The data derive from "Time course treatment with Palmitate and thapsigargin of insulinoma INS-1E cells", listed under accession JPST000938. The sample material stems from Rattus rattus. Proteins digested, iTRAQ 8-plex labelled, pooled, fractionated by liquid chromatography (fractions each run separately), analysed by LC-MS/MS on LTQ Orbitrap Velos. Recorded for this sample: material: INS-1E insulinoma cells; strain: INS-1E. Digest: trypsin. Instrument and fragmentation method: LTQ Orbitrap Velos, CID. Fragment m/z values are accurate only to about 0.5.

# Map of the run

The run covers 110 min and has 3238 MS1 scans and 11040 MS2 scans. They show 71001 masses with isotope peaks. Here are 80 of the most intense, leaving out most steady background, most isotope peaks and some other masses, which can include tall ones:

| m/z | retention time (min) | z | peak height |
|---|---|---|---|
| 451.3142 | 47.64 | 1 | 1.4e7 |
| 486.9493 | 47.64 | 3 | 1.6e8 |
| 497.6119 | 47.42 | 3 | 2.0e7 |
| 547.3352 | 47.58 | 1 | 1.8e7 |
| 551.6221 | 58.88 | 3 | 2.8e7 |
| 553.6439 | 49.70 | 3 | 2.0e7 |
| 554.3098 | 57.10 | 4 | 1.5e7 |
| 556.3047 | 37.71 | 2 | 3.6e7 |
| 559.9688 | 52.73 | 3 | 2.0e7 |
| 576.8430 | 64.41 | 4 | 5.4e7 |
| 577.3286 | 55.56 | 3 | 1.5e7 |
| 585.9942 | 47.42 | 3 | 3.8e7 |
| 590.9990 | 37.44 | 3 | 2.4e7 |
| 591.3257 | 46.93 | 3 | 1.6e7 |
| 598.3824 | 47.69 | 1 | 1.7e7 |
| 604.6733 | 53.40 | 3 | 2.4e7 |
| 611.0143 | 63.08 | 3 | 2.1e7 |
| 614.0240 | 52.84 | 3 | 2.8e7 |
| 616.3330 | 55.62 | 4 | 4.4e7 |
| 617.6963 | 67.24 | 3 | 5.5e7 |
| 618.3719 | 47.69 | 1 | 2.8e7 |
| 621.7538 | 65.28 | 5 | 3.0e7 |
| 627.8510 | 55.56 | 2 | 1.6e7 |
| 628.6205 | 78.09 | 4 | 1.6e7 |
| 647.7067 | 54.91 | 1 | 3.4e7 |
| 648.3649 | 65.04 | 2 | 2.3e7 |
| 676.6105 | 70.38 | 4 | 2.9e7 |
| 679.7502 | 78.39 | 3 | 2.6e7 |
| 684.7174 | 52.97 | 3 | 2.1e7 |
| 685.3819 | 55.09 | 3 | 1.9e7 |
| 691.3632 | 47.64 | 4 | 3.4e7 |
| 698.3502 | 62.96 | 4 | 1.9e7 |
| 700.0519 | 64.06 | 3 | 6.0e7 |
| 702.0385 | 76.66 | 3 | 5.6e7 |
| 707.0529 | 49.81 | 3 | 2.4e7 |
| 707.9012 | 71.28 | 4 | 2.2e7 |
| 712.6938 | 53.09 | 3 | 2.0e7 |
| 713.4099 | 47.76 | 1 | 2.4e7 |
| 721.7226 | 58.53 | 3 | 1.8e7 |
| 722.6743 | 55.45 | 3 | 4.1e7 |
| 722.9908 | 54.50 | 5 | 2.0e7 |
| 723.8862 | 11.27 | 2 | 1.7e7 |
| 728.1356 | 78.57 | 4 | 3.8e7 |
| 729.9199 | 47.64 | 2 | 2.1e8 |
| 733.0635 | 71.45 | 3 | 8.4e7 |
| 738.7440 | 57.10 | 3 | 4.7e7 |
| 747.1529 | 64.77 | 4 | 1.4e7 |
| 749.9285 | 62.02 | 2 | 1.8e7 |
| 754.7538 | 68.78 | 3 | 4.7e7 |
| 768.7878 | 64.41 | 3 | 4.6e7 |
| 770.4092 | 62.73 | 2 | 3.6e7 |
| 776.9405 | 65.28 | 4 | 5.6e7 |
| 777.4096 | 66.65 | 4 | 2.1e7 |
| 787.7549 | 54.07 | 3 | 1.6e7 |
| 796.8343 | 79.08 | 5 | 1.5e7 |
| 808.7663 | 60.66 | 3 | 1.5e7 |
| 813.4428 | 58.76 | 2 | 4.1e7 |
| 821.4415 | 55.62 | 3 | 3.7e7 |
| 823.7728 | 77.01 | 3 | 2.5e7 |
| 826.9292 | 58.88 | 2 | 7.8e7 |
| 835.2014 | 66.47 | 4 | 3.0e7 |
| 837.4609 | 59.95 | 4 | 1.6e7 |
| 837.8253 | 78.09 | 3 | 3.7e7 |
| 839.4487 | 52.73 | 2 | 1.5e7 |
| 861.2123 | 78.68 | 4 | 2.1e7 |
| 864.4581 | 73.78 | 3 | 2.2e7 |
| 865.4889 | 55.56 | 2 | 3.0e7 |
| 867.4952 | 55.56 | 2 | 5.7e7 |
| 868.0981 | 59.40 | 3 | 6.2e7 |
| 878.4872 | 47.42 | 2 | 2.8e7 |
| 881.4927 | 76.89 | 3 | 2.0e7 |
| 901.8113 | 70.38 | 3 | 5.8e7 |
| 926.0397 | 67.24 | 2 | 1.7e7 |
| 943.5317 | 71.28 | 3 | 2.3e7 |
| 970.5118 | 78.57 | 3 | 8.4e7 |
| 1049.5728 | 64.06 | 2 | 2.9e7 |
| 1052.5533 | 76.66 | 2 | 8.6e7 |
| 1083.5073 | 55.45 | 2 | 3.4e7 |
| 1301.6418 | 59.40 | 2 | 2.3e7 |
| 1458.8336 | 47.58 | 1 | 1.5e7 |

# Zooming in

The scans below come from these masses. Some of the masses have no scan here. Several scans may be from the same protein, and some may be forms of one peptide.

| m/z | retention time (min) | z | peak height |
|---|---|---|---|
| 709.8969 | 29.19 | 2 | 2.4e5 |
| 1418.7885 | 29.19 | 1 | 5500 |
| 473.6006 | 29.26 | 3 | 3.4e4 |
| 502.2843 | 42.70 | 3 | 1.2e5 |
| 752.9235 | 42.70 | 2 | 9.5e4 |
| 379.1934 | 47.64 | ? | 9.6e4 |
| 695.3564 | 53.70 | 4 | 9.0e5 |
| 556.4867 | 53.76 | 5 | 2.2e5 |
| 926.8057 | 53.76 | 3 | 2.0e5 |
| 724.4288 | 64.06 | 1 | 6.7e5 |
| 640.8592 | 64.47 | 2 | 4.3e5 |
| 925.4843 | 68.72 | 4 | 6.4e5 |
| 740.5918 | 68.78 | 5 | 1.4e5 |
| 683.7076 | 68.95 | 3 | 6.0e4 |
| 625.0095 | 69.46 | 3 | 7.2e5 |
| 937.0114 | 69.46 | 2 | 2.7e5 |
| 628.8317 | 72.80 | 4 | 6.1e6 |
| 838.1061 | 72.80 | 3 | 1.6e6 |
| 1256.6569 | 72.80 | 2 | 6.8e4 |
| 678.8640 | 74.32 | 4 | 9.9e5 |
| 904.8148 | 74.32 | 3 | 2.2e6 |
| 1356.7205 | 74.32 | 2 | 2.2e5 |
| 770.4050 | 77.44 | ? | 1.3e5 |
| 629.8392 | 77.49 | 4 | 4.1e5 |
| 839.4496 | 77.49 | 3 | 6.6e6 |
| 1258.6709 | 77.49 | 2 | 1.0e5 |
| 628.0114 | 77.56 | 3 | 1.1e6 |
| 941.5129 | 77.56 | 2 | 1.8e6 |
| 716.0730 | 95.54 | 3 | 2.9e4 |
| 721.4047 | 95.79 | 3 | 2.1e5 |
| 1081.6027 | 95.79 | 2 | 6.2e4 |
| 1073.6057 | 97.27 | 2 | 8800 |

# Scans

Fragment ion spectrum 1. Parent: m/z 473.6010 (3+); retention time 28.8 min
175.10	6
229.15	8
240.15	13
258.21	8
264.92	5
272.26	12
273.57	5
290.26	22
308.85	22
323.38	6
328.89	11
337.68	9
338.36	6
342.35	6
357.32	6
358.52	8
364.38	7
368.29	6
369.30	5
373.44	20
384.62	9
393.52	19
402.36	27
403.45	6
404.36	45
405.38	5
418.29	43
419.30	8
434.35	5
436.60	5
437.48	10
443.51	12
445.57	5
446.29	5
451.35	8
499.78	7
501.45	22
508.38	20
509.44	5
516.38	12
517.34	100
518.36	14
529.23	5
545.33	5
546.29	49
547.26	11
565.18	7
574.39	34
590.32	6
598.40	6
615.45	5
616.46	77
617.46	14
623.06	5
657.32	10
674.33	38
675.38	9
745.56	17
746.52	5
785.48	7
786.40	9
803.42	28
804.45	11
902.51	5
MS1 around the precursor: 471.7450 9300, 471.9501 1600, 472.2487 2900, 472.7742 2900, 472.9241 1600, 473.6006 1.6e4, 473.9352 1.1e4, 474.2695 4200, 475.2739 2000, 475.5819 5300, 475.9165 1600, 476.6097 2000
Peptide candidates:
- [+304.2054]-VLVEQQQDR, near certain, 99%
Protein: DNA damage inducible 1 homolog 2 (Ddi2, A0A8I5Y0Y2, Rattus norvegicus)
Peak annotations:
* 175.10 = y1
* 290.26 = y2
* 418.29 = y3
* 546.29 = y4
* 674.33 = y5
* 337.68 = y5²⁺
* 803.42 = y6
* 402.36 = y6²⁺
* 902.51 = y7
* 508.38 = y8²⁺
* 404.36 = b1
* 517.34 = b2
* 616.46 = b3
* 745.56 = b4
* 373.44 = b4²⁺
* 437.48 = b5²⁺
* 501.45 = b6²⁺
* 623.06 = b8²⁺
* 272.26 = y2-H2O
* 657.32 = y5-NH3
* 328.89 = y5-H2O²⁺
* 786.40 = y6-NH3
* 598.40 = b3-H2O
* 364.38 = b4-H2O²⁺
* 405.38 = b1 M+1
* 419.30 = y3 M+1
* 518.36 = b2 M+1
* 547.26 = y4 M+1
* 617.46 = b3 M+1
* 675.38 = y5 M+1
* 746.52 = b4 M+1
* 804.45 = y6 M+1

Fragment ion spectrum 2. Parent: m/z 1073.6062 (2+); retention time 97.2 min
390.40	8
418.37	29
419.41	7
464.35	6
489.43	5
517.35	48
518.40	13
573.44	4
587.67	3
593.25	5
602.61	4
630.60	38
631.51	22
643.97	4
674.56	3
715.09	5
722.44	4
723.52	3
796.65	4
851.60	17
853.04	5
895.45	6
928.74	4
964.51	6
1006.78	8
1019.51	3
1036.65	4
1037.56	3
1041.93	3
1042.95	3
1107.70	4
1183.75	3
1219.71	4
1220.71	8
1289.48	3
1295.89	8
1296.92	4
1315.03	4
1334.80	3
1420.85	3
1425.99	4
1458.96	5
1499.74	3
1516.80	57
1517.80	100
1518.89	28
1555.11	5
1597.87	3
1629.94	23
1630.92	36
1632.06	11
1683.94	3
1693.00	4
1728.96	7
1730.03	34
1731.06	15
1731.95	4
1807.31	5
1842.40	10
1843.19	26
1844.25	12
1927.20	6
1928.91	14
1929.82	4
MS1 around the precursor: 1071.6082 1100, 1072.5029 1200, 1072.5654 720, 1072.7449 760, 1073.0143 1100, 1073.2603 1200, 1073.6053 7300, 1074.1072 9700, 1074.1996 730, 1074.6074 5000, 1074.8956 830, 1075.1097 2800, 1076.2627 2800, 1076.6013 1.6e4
Peptide candidates:
- [+304.2054]-LVLPSLLAALEEESW[+15.9949]R, likely, 70%
Protein: Stalled ribosome sensor GCN1 (Gcn1, F1LRI5, Rattus norvegicus), if the peptide is right
Peak annotations:
* 464.35 = y3
* 593.25 = y4
* 722.44 = y5
* 851.60 = y6
* 964.51 = y7
* 1219.71 = y10
* 1516.80 = y13
* 1629.94 = y14
* 1728.96 = y15
* 418.37 = b1
* 517.35 = b2
* 630.60 = b3
* 1295.89 = b10
* 1499.74 = y13-NH3
* 796.65 = b5-H2O
* 390.40 = a1
* 489.43 = a2
* 602.61 = a3
* 419.41 = b1 M+1
* 518.40 = b2 M+1
* 1296.92 = b10 M+1

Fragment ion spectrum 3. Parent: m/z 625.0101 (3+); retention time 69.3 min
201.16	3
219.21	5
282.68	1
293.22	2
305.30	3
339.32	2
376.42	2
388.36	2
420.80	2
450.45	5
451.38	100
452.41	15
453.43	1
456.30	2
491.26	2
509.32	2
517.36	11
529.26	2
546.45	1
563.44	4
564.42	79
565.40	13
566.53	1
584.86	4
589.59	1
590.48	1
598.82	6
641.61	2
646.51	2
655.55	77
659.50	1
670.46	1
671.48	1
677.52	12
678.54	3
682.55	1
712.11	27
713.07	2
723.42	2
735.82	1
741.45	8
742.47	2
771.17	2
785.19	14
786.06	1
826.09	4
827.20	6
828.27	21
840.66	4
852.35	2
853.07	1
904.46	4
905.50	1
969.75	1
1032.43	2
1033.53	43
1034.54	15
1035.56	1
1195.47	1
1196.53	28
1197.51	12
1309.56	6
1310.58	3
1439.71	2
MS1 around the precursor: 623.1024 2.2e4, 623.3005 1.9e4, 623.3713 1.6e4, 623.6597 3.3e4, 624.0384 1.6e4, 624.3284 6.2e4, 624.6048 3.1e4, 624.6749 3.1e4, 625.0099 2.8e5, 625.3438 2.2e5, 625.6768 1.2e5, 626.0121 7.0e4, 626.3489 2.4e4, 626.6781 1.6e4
Peptide candidates:
- [+304.2054]-ADSYYEYLLK[+304.2054], near certain, 99%
Protein: Endoplasmic reticulum mannosyl-oligosaccharide 1,2-alpha-mannosidase (Man1b1, B2GUY0, Rattus norvegicus)
Peak annotations:
* 451.38 = y1
* 564.42 = y2
* 677.52 = y3
* 840.66 = y4
* 491.26 = b2
* 741.45 = b4
* 904.46 = b5
* 1033.53 = b6
* 517.36 = b6²⁺
* 1196.53 = b7
* 598.82 = b7²⁺
* 1309.56 = b8
* 655.55 = b8²⁺
* 712.11 = b9²⁺
* 723.42 = b4-H2O
* 452.41 = y1 M+1
* 565.40 = y2 M+1
* 678.54 = y3 M+1
* 742.47 = b4 M+1
* 905.50 = b5 M+1
* 1034.54 = b6 M+1
* 1197.51 = b7 M+1
* 1310.58 = b8 M+1

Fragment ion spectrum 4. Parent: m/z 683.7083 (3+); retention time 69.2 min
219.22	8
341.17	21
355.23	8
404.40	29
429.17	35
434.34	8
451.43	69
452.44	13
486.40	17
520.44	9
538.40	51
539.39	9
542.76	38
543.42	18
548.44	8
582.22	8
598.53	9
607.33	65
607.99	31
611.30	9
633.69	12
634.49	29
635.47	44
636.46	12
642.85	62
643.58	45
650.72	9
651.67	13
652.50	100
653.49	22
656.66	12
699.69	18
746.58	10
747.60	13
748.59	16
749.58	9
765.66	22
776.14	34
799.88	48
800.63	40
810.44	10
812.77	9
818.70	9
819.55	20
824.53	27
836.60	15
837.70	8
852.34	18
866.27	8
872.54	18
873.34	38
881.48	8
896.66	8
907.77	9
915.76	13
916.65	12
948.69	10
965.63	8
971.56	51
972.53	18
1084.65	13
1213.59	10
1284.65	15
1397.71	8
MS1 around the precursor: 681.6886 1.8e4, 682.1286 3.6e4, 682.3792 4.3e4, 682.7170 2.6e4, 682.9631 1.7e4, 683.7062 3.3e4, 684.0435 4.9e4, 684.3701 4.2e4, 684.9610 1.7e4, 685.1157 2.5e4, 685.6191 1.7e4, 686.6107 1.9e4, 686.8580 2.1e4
Peptide candidates:
- [+304.2054]-VTDGM[+15.9949]FLEALNSK[+304.2054], near certain, 99%
Protein: Unconventional myosin-Id (Myo1d, Q63357, Rattus norvegicus)
Peak annotations:
* 451.43 = y1
* 538.40 = y2
* 652.50 = y3
* 765.66 = y4
* 836.60 = y5
* 965.63 = y6
* 404.40 = b1
* 824.53 = b5
* 971.56 = b6
* 486.40 = b6²⁺
* 1084.65 = b7
* 542.76 = b7²⁺
* 1213.59 = b8
* 607.33 = b8²⁺
* 1284.65 = b9
* 642.85 = b9²⁺
* 1397.71 = b10
* 699.69 = b10²⁺
* 799.88 = b12²⁺
* 434.34 = y1-NH3
* 520.44 = y2-H2O
* 635.47 = y3-NH3
* 748.59 = y4-NH3
* 818.70 = y5-H2O
* 819.55 = y5-NH3
* 598.53 = b8-H2O²⁺
* 747.60 = y4-H2O or b11-H2O²⁺
* 452.44 = y1 M+1
* 539.39 = y2 M+1
* 636.46 = y3-NH3 M+1
* 653.49 = y3 M+1
* 749.58 = y4-NH3 M+1
* 837.70 = y5 M+1
* 972.53 = b6 M+1

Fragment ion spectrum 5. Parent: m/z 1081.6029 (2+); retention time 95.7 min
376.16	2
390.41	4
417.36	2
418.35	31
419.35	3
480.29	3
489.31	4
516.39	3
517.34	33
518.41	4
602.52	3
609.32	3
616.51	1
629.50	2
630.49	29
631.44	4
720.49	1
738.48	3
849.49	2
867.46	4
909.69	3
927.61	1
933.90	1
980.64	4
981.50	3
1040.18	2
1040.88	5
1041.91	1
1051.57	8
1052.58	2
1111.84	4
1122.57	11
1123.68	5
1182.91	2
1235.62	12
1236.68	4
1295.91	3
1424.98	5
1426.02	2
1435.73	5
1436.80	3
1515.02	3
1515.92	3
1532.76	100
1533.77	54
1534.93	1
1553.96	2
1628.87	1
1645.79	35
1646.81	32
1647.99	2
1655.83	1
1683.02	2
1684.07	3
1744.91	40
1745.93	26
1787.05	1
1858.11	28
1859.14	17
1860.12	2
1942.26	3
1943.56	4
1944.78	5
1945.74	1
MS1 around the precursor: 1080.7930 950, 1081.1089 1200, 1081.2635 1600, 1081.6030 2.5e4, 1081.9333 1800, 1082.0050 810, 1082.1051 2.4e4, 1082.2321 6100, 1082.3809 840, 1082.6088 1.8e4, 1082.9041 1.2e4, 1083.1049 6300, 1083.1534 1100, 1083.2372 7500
Peptide candidates:
- [+304.2054]-LVLPSLLAALEEESW[+31.9898]R, very likely, 85%
Protein: Stalled ribosome sensor GCN1 (Gcn1, F1LRI5, Rattus norvegicus)
Peak annotations:
* 480.29 = y3
* 609.32 = y4
* 738.48 = y5
* 867.46 = y6
* 980.64 = y7
* 1051.57 = y8
* 1122.57 = y9
* 1235.62 = y10
* 1435.73 = y12
* 1532.76 = y13
* 1645.79 = y14
* 1744.91 = y15
* 418.35 = b1
* 517.34 = b2
* 630.49 = b3
* 1040.88 = b7
* 1111.84 = b8
* 1182.91 = b9
* 1295.91 = b10
* 1424.98 = b11
* 1553.96 = b12
* 1683.02 = b13
* 1515.92 = y13-NH3
* 1628.87 = y14-NH3
* 909.69 = b6-H2O
* 390.41 = a1
* 489.31 = a2
* 602.52 = a3
* 419.35 = b1 M+1
* 518.41 = b2 M+1
* 631.44 = b3 M+1
* 981.50 = y7 M+1
* 1041.91 = b7 M+1
* 1052.58 = y8 M+1
* 1123.68 = y9 M+1
* 1236.68 = y10 M+1
* 1426.02 = b11 M+1
* 1436.80 = y12 M+1
* 1533.77 = y13 M+1
* 1646.81 = y14 M+1
* 1745.93 = y15 M+1

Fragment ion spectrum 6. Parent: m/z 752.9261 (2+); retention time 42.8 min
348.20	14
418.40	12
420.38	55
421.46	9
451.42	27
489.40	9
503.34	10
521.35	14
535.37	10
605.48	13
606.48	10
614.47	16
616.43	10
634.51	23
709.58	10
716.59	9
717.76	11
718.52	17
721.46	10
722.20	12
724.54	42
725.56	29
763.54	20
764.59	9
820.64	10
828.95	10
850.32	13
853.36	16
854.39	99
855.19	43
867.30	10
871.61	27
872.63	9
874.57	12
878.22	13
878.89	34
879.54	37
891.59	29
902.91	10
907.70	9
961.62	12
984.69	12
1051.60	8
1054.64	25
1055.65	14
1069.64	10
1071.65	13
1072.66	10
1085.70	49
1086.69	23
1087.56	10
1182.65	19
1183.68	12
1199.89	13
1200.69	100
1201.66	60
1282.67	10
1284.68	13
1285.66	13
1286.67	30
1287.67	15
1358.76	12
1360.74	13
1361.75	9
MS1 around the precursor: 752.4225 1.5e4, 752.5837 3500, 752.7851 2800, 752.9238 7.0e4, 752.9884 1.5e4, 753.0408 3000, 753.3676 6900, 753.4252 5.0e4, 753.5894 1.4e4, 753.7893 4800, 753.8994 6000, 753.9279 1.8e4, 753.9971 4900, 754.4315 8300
Peptide candidates:
- [+304.2054]-DTIEQYK[+304.2054], near certain, 99%
Protein: Unconventional myosin-Id (Myo1d, Q63357, Rattus norvegicus)
Peak annotations:
* 451.42 = y1
* 614.47 = y2
* 871.61 = y4
* 984.69 = y5
* 1085.70 = y6
* 420.38 = b1
* 521.35 = b2
* 634.51 = b3
* 763.54 = b4
* 891.59 = b5
* 1054.64 = b6
* 724.54 = y3-H2O
* 503.34 = b2-H2O
* 616.43 = b3-H2O
* 874.57 = b5-NH3
* 421.46 = b1 M+1
* 764.59 = b4 M+1
* 872.63 = y4 M+1
* 1055.65 = b6 M+1
* 1086.69 = y6 M+1

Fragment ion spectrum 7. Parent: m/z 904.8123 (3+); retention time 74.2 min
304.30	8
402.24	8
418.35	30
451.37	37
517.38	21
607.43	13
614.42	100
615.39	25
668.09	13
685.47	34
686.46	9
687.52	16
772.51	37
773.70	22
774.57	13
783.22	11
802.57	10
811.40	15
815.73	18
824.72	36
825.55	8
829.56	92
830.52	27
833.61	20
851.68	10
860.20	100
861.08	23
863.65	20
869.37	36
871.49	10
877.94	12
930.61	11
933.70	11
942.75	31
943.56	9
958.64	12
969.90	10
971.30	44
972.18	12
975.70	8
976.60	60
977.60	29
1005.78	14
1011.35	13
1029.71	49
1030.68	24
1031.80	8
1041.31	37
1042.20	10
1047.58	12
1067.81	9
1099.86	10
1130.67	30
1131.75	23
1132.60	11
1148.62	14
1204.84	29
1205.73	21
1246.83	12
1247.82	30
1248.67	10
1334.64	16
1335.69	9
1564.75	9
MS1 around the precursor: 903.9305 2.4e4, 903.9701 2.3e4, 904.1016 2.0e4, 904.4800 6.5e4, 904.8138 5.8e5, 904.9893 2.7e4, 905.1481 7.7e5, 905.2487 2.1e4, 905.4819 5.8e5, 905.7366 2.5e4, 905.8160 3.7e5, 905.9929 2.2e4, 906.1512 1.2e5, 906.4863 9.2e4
Peptide candidates:
- [+304.2054]-IVGLDQVTGM[+15.9949]TETAFGSAYK[+304.2054], near certain, 99%
Protein: Myosin-10 (Myh10, Q9JLT0, Rattus norvegicus)
Peak annotations:
* 451.37 = y1
* 614.42 = y2
* 685.47 = y3
* 772.51 = y4
* 829.56 = y5
* 976.60 = y6
* 1047.58 = y7
* 418.35 = b1
* 517.38 = b2
* 687.52 = b4
* 802.57 = b5
* 402.24 = b5²⁺
* 930.61 = b6
* 1029.71 = b7
* 1130.67 = b8
* 1334.64 = b10
* 668.09 = b10²⁺
* 869.37 = b14²⁺
* 942.75 = b15²⁺
* 971.30 = b16²⁺
* 958.64 = y6-H2O
* 824.72 = b13-H2O²⁺
* 860.20 = b14-H2O²⁺
* 933.70 = b15-H2O²⁺
* 1005.78 = b17-H2O²⁺
* 1041.31 = b18-H2O²⁺
* 783.22 = b12²⁺ or y12-H2O²⁺
* 833.61 = b13²⁺ or y13-H2O²⁺
* 1564.75 = b12 or y12-H2O
* 615.39 = y2 M+1
* 686.46 = y3 M+1
* 773.70 = y4 M+1
* 830.52 = y5 M+1
* 977.60 = y6 M+1
* 1030.68 = b7 M+1
* 1335.69 = b10 M+1

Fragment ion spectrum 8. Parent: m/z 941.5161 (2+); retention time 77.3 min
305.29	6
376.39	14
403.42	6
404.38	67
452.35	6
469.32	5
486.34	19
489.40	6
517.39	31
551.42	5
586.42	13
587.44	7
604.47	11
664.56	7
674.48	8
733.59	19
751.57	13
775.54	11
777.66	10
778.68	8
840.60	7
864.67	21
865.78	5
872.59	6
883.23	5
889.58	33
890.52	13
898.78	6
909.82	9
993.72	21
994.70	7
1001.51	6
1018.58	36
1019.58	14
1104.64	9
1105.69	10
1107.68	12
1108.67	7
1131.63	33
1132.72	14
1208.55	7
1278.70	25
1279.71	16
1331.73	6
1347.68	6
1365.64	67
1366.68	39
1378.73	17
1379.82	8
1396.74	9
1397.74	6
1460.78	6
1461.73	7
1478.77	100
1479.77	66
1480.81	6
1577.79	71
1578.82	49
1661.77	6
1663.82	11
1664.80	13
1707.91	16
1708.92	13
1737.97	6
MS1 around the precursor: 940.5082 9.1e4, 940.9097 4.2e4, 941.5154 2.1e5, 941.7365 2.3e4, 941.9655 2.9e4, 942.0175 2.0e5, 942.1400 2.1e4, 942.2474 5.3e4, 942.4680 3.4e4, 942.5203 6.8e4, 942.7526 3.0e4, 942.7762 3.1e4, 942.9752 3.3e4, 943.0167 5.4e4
Peptide candidates:
- [+304.2054]-VISFIENTSTPVDR, near certain, 99%
Protein: TBC1 domain family member 23 (Tbc1d23, D4AAH9, Rattus norvegicus)
Peak annotations:
* 486.34 = y4
* 674.48 = y6
* 775.54 = y7
* 889.58 = y8
* 1018.58 = y9
* 1131.63 = y10
* 1278.70 = y11
* 1365.64 = y12
* 1478.77 = y13
* 404.38 = b1
* 517.39 = b2
* 604.47 = b3
* 751.57 = b4
* 864.67 = b5
* 993.72 = b6
* 1107.68 = b7
* 1396.74 = b10
* 1707.91 = b13
* 469.32 = y4-NH3
* 872.59 = y8-NH3
* 1001.51 = y9-NH3
* 1347.68 = y12-H2O
* 1460.78 = y13-H2O
* 1461.73 = y13-NH3
* 586.42 = b3-H2O
* 733.59 = b4-H2O
* 1378.73 = b10-H2O
* 376.39 = a1
* 489.40 = a2
* 865.78 = b5 M+1
* 890.52 = y8 M+1
* 994.70 = b6 M+1
* 1019.58 = y9 M+1
* 1108.67 = b7 M+1
* 1132.72 = y10 M+1
* 1279.71 = y11 M+1
* 1366.68 = y12 M+1
* 1397.74 = b10 M+1
* 1479.77 = y13 M+1
* 1708.92 = b13 M+1

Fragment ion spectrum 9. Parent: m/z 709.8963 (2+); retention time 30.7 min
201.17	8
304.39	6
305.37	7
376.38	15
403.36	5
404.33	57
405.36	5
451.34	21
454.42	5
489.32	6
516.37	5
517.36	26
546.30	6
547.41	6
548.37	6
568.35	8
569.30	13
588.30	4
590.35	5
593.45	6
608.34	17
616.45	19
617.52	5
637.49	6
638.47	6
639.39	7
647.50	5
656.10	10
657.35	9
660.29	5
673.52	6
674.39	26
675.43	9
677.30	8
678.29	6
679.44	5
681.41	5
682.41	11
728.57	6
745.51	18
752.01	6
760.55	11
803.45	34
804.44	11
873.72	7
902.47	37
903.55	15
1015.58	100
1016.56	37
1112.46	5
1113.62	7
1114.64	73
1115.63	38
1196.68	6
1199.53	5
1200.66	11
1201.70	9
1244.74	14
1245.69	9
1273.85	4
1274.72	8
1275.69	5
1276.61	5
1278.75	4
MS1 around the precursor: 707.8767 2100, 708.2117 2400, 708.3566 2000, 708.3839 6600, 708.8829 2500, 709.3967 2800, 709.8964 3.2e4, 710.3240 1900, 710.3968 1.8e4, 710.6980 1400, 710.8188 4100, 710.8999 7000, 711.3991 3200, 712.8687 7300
Same neutral mass as scan 1, at another charge, but 2 min later. Recurring here: that scan's b1, b2, b3, b4, y4, y5, y6 and y7.
Peptide candidates:
- [+304.2054]-VLVEQQQDR, near certain, 99%
Protein: DNA damage inducible 1 homolog 2 (Ddi2, A0A8I5Y0Y2, Rattus norvegicus)
Peak annotations:
* 546.30 = y4
* 674.39 = y5
* 803.45 = y6
* 902.47 = y7
* 1015.58 = y8
* 404.33 = b1
* 517.36 = b2
* 616.45 = b3
* 745.51 = b4
* 873.72 = b5
* 1244.74 = b8
* 376.38 = a1
* 489.32 = a2
* 405.36 = b1 M+1
* 617.52 = b3 M+1
* 675.43 = y5 M+1
* 804.44 = y6 M+1
* 903.55 = y7 M+1
* 1016.56 = y8 M+1
* 1245.69 = b8 M+1

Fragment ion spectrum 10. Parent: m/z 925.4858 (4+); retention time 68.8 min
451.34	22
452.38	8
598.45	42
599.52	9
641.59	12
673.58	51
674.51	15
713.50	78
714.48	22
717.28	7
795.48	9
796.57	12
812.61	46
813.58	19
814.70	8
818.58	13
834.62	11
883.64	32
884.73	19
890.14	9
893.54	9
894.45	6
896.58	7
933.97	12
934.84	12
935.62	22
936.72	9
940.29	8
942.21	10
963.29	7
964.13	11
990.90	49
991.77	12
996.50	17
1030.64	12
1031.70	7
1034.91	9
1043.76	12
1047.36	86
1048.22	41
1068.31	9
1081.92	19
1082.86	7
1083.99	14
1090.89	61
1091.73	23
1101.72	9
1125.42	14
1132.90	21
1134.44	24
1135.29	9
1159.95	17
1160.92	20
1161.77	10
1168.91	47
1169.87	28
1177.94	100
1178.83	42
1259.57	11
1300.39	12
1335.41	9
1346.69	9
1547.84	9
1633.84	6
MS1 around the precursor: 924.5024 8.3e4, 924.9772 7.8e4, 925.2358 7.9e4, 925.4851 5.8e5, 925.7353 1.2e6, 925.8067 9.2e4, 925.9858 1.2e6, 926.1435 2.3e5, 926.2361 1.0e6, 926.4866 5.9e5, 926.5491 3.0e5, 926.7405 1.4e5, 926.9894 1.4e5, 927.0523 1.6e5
Peptide candidates:
- [+304.2054]-SEEALTPQVPRPEQIISSSPM[+15.9949]AM[+15.9949]AVDFK[+304.2054], near certain, 99%
Protein: Nuclear transport factor 2-like export factor 2 (Nxt2, A0A8I5ZTZ1, Rattus norvegicus)
Peak annotations:
* 451.34 = y1
* 598.45 = y2
* 713.50 = y3
* 812.61 = y4
* 883.64 = y5
* 1030.64 = y6
* 1101.72 = y7
* 673.58 = y9²⁺
* 717.28 = y10²⁺
* 890.14 = y21³⁺
* 834.62 = b5
* 935.62 = b6
* 933.97 = b14²⁺
* 990.90 = b15²⁺
* 1047.36 = b16²⁺
* 1090.89 = b17²⁺
* 1134.44 = b18²⁺
* 1177.94 = b19²⁺
* 1335.41 = b22²⁺
* 1081.92 = b17-H2O²⁺
* 1125.42 = b18-H2O²⁺
* 1168.91 = b19-H2O²⁺
* 452.38 = y1 M+1
* 599.52 = y2 M+1
* 714.48 = y3 M+1
* 813.58 = y4 M+1
* 884.73 = y5 M+1
* 936.72 = b6 M+1
* 1031.70 = y6 M+1

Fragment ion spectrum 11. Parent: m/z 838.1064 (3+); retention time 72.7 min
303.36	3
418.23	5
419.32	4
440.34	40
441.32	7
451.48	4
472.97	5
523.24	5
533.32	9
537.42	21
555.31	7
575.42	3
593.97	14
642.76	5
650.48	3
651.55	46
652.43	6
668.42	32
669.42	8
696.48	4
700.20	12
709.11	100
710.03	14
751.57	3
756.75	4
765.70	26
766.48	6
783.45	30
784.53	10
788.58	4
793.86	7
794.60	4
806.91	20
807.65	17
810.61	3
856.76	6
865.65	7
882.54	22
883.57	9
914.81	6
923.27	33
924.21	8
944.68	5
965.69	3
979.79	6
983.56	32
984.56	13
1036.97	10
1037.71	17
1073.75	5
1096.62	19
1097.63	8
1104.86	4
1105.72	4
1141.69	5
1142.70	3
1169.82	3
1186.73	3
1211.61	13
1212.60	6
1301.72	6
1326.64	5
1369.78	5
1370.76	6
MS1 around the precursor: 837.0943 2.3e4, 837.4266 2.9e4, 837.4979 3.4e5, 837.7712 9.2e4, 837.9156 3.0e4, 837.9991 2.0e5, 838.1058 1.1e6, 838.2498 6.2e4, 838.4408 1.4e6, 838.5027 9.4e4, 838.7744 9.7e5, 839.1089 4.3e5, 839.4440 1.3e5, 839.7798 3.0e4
Peptide candidates:
- [+304.2054]-NRLQQELDDLTVDLDHQR, near certain, 99%
Protein: Myosin-10 (Myh10, Q9JLT0, Rattus norvegicus)
Peak annotations:
* 303.36 = y2
* 440.34 = y3
* 555.31 = y4
* 668.42 = y5
* 783.45 = y6
* 882.54 = y7
* 983.56 = y8
* 1096.62 = y9
* 1211.61 = y10
* 1326.64 = y11
* 419.32 = b1
* 575.42 = b2
* 944.68 = b5
* 472.97 = b5²⁺
* 1073.75 = b6
* 537.42 = b6²⁺
* 1186.73 = b7
* 593.97 = b7²⁺
* 1301.72 = b8
* 651.55 = b8²⁺
* 709.11 = b9²⁺
* 765.70 = b10²⁺
* 865.65 = b12²⁺
* 923.27 = b13²⁺
* 979.79 = b14²⁺
* 1036.97 = b15²⁺
* 1105.72 = b16²⁺
* 650.48 = y5-H2O
* 700.20 = b9-H2O²⁺
* 806.91 = b11-H2O²⁺
* 788.58 = a4
* 441.32 = y3 M+1
* 669.42 = y5 M+1
* 784.53 = y6 M+1
* 883.57 = y7 M+1
* 984.56 = y8 M+1
* 1097.63 = y9 M+1
* 1212.60 = y10 M+1

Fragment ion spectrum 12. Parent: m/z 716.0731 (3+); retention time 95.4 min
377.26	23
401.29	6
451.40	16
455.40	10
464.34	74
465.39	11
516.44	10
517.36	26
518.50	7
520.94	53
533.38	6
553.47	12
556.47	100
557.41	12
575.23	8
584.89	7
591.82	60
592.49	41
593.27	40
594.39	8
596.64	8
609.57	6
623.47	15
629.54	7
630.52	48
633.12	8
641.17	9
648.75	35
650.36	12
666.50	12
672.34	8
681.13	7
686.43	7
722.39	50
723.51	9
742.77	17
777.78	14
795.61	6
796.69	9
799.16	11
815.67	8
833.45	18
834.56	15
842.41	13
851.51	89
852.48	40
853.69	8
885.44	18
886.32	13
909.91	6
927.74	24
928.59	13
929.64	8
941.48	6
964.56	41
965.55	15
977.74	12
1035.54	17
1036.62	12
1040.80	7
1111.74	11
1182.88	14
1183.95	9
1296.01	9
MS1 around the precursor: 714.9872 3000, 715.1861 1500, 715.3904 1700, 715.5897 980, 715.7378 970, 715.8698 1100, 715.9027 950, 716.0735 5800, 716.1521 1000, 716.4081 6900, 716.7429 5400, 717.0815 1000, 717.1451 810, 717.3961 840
Compared with scan 5, the neutral mass is about 15.99 Da lighter. The peaks in common include scan 5's b2, b3, b7, b8, b9 and b10. Shifted by that mass: that scan's y3 to 464.34, y5 to 722.39, y6 to 851.51, y7 to 964.56, y8 to 1035.54.
Peptide candidates:
- [+304.2054]-LVLPSLLAALEEESW[+15.9949]R, likely, 75%
Protein: Stalled ribosome sensor GCN1 (Gcn1, F1LRI5, Rattus norvegicus), if the peptide is right
Peak annotations:
* 377.26 = y2
* 464.34 = y3
* 722.39 = y5
* 851.51 = y6
* 964.56 = y7
* 1035.54 = y8
* 815.67 = y14²⁺
* 517.36 = b2
* 630.52 = b3
* 927.74 = b6
* 1040.80 = b7
* 520.94 = b7²⁺
* 1111.74 = b8
* 556.47 = b8²⁺
* 1182.88 = b9
* 591.82 = b9²⁺
* 1296.01 = b10
* 648.75 = b10²⁺
* 777.78 = b12²⁺
* 842.41 = b13²⁺
* 885.44 = b14²⁺
* 833.45 = y6-H2O
* 796.69 = b5-H2O
* 977.74 = b15-H2O²⁺
* 465.39 = y3 M+1
* 723.51 = y5 M+1
* 852.48 = y6 M+1
* 928.59 = b6 M+1
* 965.55 = y7 M+1
* 1036.62 = y8 M+1
* 1183.95 = b9 M+1

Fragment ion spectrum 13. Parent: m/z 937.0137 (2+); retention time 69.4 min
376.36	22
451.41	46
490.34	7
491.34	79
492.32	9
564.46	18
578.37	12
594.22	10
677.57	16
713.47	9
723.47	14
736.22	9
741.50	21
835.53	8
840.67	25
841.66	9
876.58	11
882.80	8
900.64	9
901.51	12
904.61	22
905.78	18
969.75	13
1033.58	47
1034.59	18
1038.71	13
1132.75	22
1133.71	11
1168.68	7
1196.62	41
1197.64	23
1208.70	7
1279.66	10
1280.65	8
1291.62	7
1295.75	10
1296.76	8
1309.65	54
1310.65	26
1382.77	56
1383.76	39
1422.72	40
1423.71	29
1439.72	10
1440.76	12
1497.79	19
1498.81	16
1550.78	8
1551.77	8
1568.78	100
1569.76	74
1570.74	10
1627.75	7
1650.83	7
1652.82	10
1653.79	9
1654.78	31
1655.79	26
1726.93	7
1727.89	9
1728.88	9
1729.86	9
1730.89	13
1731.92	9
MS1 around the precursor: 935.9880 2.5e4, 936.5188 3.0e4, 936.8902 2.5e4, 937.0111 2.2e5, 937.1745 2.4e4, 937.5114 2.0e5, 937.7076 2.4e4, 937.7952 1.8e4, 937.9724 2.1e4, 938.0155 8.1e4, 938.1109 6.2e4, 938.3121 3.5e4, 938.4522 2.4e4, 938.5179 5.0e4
Same neutral mass as scan 3, in a different charge state and at about the same time. Recurring here: that scan's b5, b6, b7, b8, y1, y2, y3 and y4.
Peptide candidates:
- [+304.2054]-ADSYYEYLLK[+304.2054], near certain, 99%
Protein: Endoplasmic reticulum mannosyl-oligosaccharide 1,2-alpha-mannosidase (Man1b1, B2GUY0, Rattus norvegicus)
Peak annotations:
* 451.41 = y1
* 564.46 = y2
* 677.57 = y3
* 840.67 = y4
* 969.75 = y5
* 1132.75 = y6
* 1295.75 = y7
* 1382.77 = y8
* 1497.79 = y9
* 376.36 = b1
* 491.34 = b2
* 578.37 = b3
* 741.50 = b4
* 904.61 = b5
* 1033.58 = b6
* 1196.62 = b7
* 1309.65 = b8
* 1422.72 = b9
* 723.47 = b4-H2O
* 1291.62 = b8-H2O
* 713.47 = a4
* 1168.68 = a7
* 492.32 = b2 M+1
* 841.66 = y4 M+1
* 1034.59 = b6 M+1
* 1133.71 = y6 M+1
* 1197.64 = b7 M+1
* 1296.76 = y7 M+1
* 1310.65 = b8 M+1
* 1383.76 = y8 M+1
* 1423.71 = b9 M+1
* 1498.81 = y9 M+1

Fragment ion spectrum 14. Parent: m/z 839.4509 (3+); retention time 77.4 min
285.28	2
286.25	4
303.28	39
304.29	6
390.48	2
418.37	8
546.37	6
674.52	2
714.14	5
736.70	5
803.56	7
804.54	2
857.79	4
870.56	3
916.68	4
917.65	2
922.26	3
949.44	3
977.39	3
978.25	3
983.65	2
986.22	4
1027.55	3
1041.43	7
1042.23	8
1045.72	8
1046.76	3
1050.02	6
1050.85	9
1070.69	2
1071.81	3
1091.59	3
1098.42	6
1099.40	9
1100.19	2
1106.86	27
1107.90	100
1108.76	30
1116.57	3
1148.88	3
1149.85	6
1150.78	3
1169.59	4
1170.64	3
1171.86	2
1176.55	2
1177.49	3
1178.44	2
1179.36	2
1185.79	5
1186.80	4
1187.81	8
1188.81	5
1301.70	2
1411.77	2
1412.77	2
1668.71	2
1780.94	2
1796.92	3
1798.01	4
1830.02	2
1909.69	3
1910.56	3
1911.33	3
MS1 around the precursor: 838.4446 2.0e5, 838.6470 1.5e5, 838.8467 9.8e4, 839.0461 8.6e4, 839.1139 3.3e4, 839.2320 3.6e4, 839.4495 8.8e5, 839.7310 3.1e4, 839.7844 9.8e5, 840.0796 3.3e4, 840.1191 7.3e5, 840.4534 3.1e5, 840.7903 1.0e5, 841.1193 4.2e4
Peptide candidates:
- [+304.2054]-LQQELEAANQSLAELRDQR, near certain, 99%
Protein: GRIP1-associated protein 1 (Gripap1, Q9JHZ4, Rattus norvegicus)
Peak annotations:
* 303.28 = y2
* 736.70 = y13²⁺
* 857.79 = y15²⁺
* 922.26 = y16²⁺
* 986.22 = y17²⁺
* 546.37 = b2
* 674.52 = b3
* 803.56 = b4
* 916.68 = b5
* 1045.72 = b6
* 1187.81 = b8
* 1301.70 = b9
* 1830.02 = b14
* 1107.90 = b17²⁺
* 285.28 = y2-H2O
* 286.25 = y2-NH3
* 870.56 = y7-NH3
* 1070.69 = y9-NH3
* 1411.77 = b10-H2O
* 1099.40 = b17-NH3²⁺
* 390.48 = a1
* 804.54 = b4 M+1
* 917.65 = b5 M+1
* 1046.76 = b6 M+1
* 1188.81 = b8 M+1

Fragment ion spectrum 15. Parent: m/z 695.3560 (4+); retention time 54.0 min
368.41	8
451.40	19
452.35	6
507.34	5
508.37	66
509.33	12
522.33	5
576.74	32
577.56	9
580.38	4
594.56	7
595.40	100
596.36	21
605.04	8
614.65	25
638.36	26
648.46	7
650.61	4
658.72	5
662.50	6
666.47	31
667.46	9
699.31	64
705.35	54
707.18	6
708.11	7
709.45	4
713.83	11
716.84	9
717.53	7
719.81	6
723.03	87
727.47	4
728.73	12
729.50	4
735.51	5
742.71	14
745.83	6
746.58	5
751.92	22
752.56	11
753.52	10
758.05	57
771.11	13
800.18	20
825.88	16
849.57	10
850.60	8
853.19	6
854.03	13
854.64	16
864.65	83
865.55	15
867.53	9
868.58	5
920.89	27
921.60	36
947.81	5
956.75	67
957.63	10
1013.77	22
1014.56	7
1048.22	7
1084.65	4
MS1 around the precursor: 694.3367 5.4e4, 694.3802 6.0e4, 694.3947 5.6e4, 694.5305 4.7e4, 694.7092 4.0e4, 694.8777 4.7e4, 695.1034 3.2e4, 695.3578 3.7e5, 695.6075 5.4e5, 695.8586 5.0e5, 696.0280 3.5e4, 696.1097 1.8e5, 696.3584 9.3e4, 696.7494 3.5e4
Peptide candidates:
- [+304.2054]-HAEQERDELADEIANSASGK[+304.2054], near certain, 99%
Protein: Myosin-10 (Myh10, Q9JLT0, Rattus norvegicus)
Peak annotations:
* 451.40 = y1
* 508.37 = y2
* 595.40 = y3
* 666.47 = y4
* 867.53 = y6
* 742.71 = b10²⁺
* 800.18 = b11²⁺
* 864.65 = b12²⁺
* 576.74 = b12³⁺
* 920.89 = b13²⁺
* 956.75 = b14²⁺
* 638.36 = b14³⁺
* 1013.77 = b15²⁺
* 705.35 = b16³⁺
* 758.05 = b18³⁺
* 735.51 = y5-H2O
* 849.57 = y6-H2O
* 452.35 = y1 M+1
* 509.33 = y2 M+1
* 596.36 = y3 M+1
* 667.46 = y4 M+1
* 868.58 = y6 M+1

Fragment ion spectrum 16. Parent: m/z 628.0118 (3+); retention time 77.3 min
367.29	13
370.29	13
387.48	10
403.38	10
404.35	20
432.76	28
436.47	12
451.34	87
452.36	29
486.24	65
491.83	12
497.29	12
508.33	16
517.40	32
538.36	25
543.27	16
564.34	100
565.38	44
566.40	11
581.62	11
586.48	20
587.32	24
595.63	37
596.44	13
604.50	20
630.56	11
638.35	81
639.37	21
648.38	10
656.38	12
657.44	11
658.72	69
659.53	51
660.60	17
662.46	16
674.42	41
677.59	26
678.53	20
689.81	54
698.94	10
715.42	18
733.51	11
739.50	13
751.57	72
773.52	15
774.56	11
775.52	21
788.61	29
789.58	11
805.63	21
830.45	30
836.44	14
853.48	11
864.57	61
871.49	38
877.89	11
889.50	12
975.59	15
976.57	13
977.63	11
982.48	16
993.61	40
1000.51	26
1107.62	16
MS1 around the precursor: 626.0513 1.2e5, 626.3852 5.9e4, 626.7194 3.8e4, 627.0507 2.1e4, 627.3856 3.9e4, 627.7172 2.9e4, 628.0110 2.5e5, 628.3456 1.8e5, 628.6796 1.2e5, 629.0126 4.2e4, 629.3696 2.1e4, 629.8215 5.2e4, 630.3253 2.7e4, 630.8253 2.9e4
The same neutral mass as scan 8, in a different charge state and at about the same time. Shared peaks include that scan's b4, b5, b6, b7, y4, y6, y7 and y8.
Peptide candidates:
- [+304.2054]-VISFIENTSTPVDR, near certain, 99%
Protein: TBC1 domain family member 23 (Tbc1d23, D4AAH9, Rattus norvegicus)
Peak annotations:
* 486.24 = y4
* 587.32 = y5
* 674.42 = y6
* 775.52 = y7
* 889.50 = y8
* 404.35 = b1
* 517.40 = b2
* 604.50 = b3
* 751.57 = b4
* 864.57 = b5
* 993.61 = b6
* 1107.62 = b7
* 648.38 = b9²⁺
* 698.94 = b10²⁺
* 656.38 = y6-H2O
* 733.51 = b4-H2O
* 975.59 = b6-H2O
* 689.81 = b10-H2O²⁺

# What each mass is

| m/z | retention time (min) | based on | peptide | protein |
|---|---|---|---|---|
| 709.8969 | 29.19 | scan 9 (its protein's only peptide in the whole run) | [+304.2054]-VLVEQQQDR | Ddi2 (rests on one peptide) |
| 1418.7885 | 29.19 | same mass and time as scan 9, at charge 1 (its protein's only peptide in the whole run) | [+304.2054]-VLVEQQQDR | Ddi2 (rests on one peptide) |
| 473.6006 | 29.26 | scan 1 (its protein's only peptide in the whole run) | [+304.2054]-VLVEQQQDR | Ddi2 (rests on one peptide) |
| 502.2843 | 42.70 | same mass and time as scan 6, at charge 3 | [+304.2054]-DTIEQYK[+304.2054] | Myo1d |
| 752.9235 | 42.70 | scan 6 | [+304.2054]-DTIEQYK[+304.2054] | Myo1d |
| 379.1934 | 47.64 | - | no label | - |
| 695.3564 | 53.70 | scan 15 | [+304.2054]-HAEQERDELADEIANSASGK[+304.2054] | Myh10 |
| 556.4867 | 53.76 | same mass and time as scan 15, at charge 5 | [+304.2054]-HAEQERDELADEIANSASGK[+304.2054] | Myh10 |
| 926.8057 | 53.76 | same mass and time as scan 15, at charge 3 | [+304.2054]-HAEQERDELADEIANSASGK[+304.2054] | Myh10 |
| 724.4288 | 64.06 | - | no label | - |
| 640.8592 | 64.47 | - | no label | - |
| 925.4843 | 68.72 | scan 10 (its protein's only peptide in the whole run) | [+304.2054]-SEEALTPQVPRPEQIISSSPM[+15.9949]AM[+15.9949]AVDFK[+304.2054] | Nxt2 (rests on one peptide) |
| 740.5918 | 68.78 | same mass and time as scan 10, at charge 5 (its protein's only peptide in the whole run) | [+304.2054]-SEEALTPQVPRPEQIISSSPM[+15.9949]AM[+15.9949]AVDFK[+304.2054] | Nxt2 (rests on one peptide) |
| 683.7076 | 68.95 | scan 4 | [+304.2054]-VTDGM[+15.9949]FLEALNSK[+304.2054] | Myo1d |
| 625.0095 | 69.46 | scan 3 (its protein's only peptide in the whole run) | [+304.2054]-ADSYYEYLLK[+304.2054] | Man1b1 (rests on one peptide) |
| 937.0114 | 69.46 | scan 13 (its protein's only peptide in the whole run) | [+304.2054]-ADSYYEYLLK[+304.2054] | Man1b1 (rests on one peptide) |
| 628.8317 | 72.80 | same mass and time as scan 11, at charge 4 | [+304.2054]-NRLQQELDDLTVDLDHQR | Myh10 |
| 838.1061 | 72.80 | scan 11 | [+304.2054]-NRLQQELDDLTVDLDHQR | Myh10 |
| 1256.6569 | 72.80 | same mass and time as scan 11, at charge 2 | [+304.2054]-NRLQQELDDLTVDLDHQR | Myh10 |
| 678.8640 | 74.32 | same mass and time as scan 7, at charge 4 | [+304.2054]-IVGLDQVTGM[+15.9949]TETAFGSAYK[+304.2054] | Myh10 |
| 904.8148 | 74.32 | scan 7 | [+304.2054]-IVGLDQVTGM[+15.9949]TETAFGSAYK[+304.2054] | Myh10 |
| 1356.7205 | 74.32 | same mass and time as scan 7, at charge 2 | [+304.2054]-IVGLDQVTGM[+15.9949]TETAFGSAYK[+304.2054] | Myh10 |
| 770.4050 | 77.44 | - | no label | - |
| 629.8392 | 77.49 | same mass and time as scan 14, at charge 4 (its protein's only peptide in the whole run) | [+304.2054]-LQQELEAANQSLAELRDQR | Gripap1 (rests on one peptide) |
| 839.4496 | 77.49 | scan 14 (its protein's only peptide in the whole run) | [+304.2054]-LQQELEAANQSLAELRDQR | Gripap1 (rests on one peptide) |
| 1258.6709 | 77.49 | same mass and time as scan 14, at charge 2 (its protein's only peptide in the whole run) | [+304.2054]-LQQELEAANQSLAELRDQR | Gripap1 (rests on one peptide) |
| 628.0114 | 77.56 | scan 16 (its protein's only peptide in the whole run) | [+304.2054]-VISFIENTSTPVDR | Tbc1d23 (rests on one peptide) |
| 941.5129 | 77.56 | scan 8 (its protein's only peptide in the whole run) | [+304.2054]-VISFIENTSTPVDR | Tbc1d23 (rests on one peptide) |
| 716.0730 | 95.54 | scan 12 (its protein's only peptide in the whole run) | [+304.2054]-LVLPSLLAALEEESW[+15.9949]R (uncertain) | Gcn1, if the peptide is right (rests on one peptide) |
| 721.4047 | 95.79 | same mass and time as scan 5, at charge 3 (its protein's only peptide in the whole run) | [+304.2054]-LVLPSLLAALEEESW[+31.9898]R | Gcn1 (rests on one peptide) |
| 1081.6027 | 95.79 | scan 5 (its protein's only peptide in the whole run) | [+304.2054]-LVLPSLLAALEEESW[+31.9898]R | Gcn1 (rests on one peptide) |
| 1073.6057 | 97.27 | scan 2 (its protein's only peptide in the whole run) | [+304.2054]-LVLPSLLAALEEESW[+15.9949]R (uncertain) | Gcn1, if the peptide is right (rests on one peptide) |

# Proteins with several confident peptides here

- Scans 4 and 6: 2 peptides of Unconventional myosin-Id (Myo1d, Q63357, Rattus norvegicus). These scans cover residues 61-67 and 466-478 of its 1006 residues.
- Scans 7, 11 and 15: 3 peptides of Myosin-10 (Myh10, Q9JLT0, Rattus norvegicus). These scans cover residues 625-644, 1423-1440 and 1705-1724 of its 1976 residues.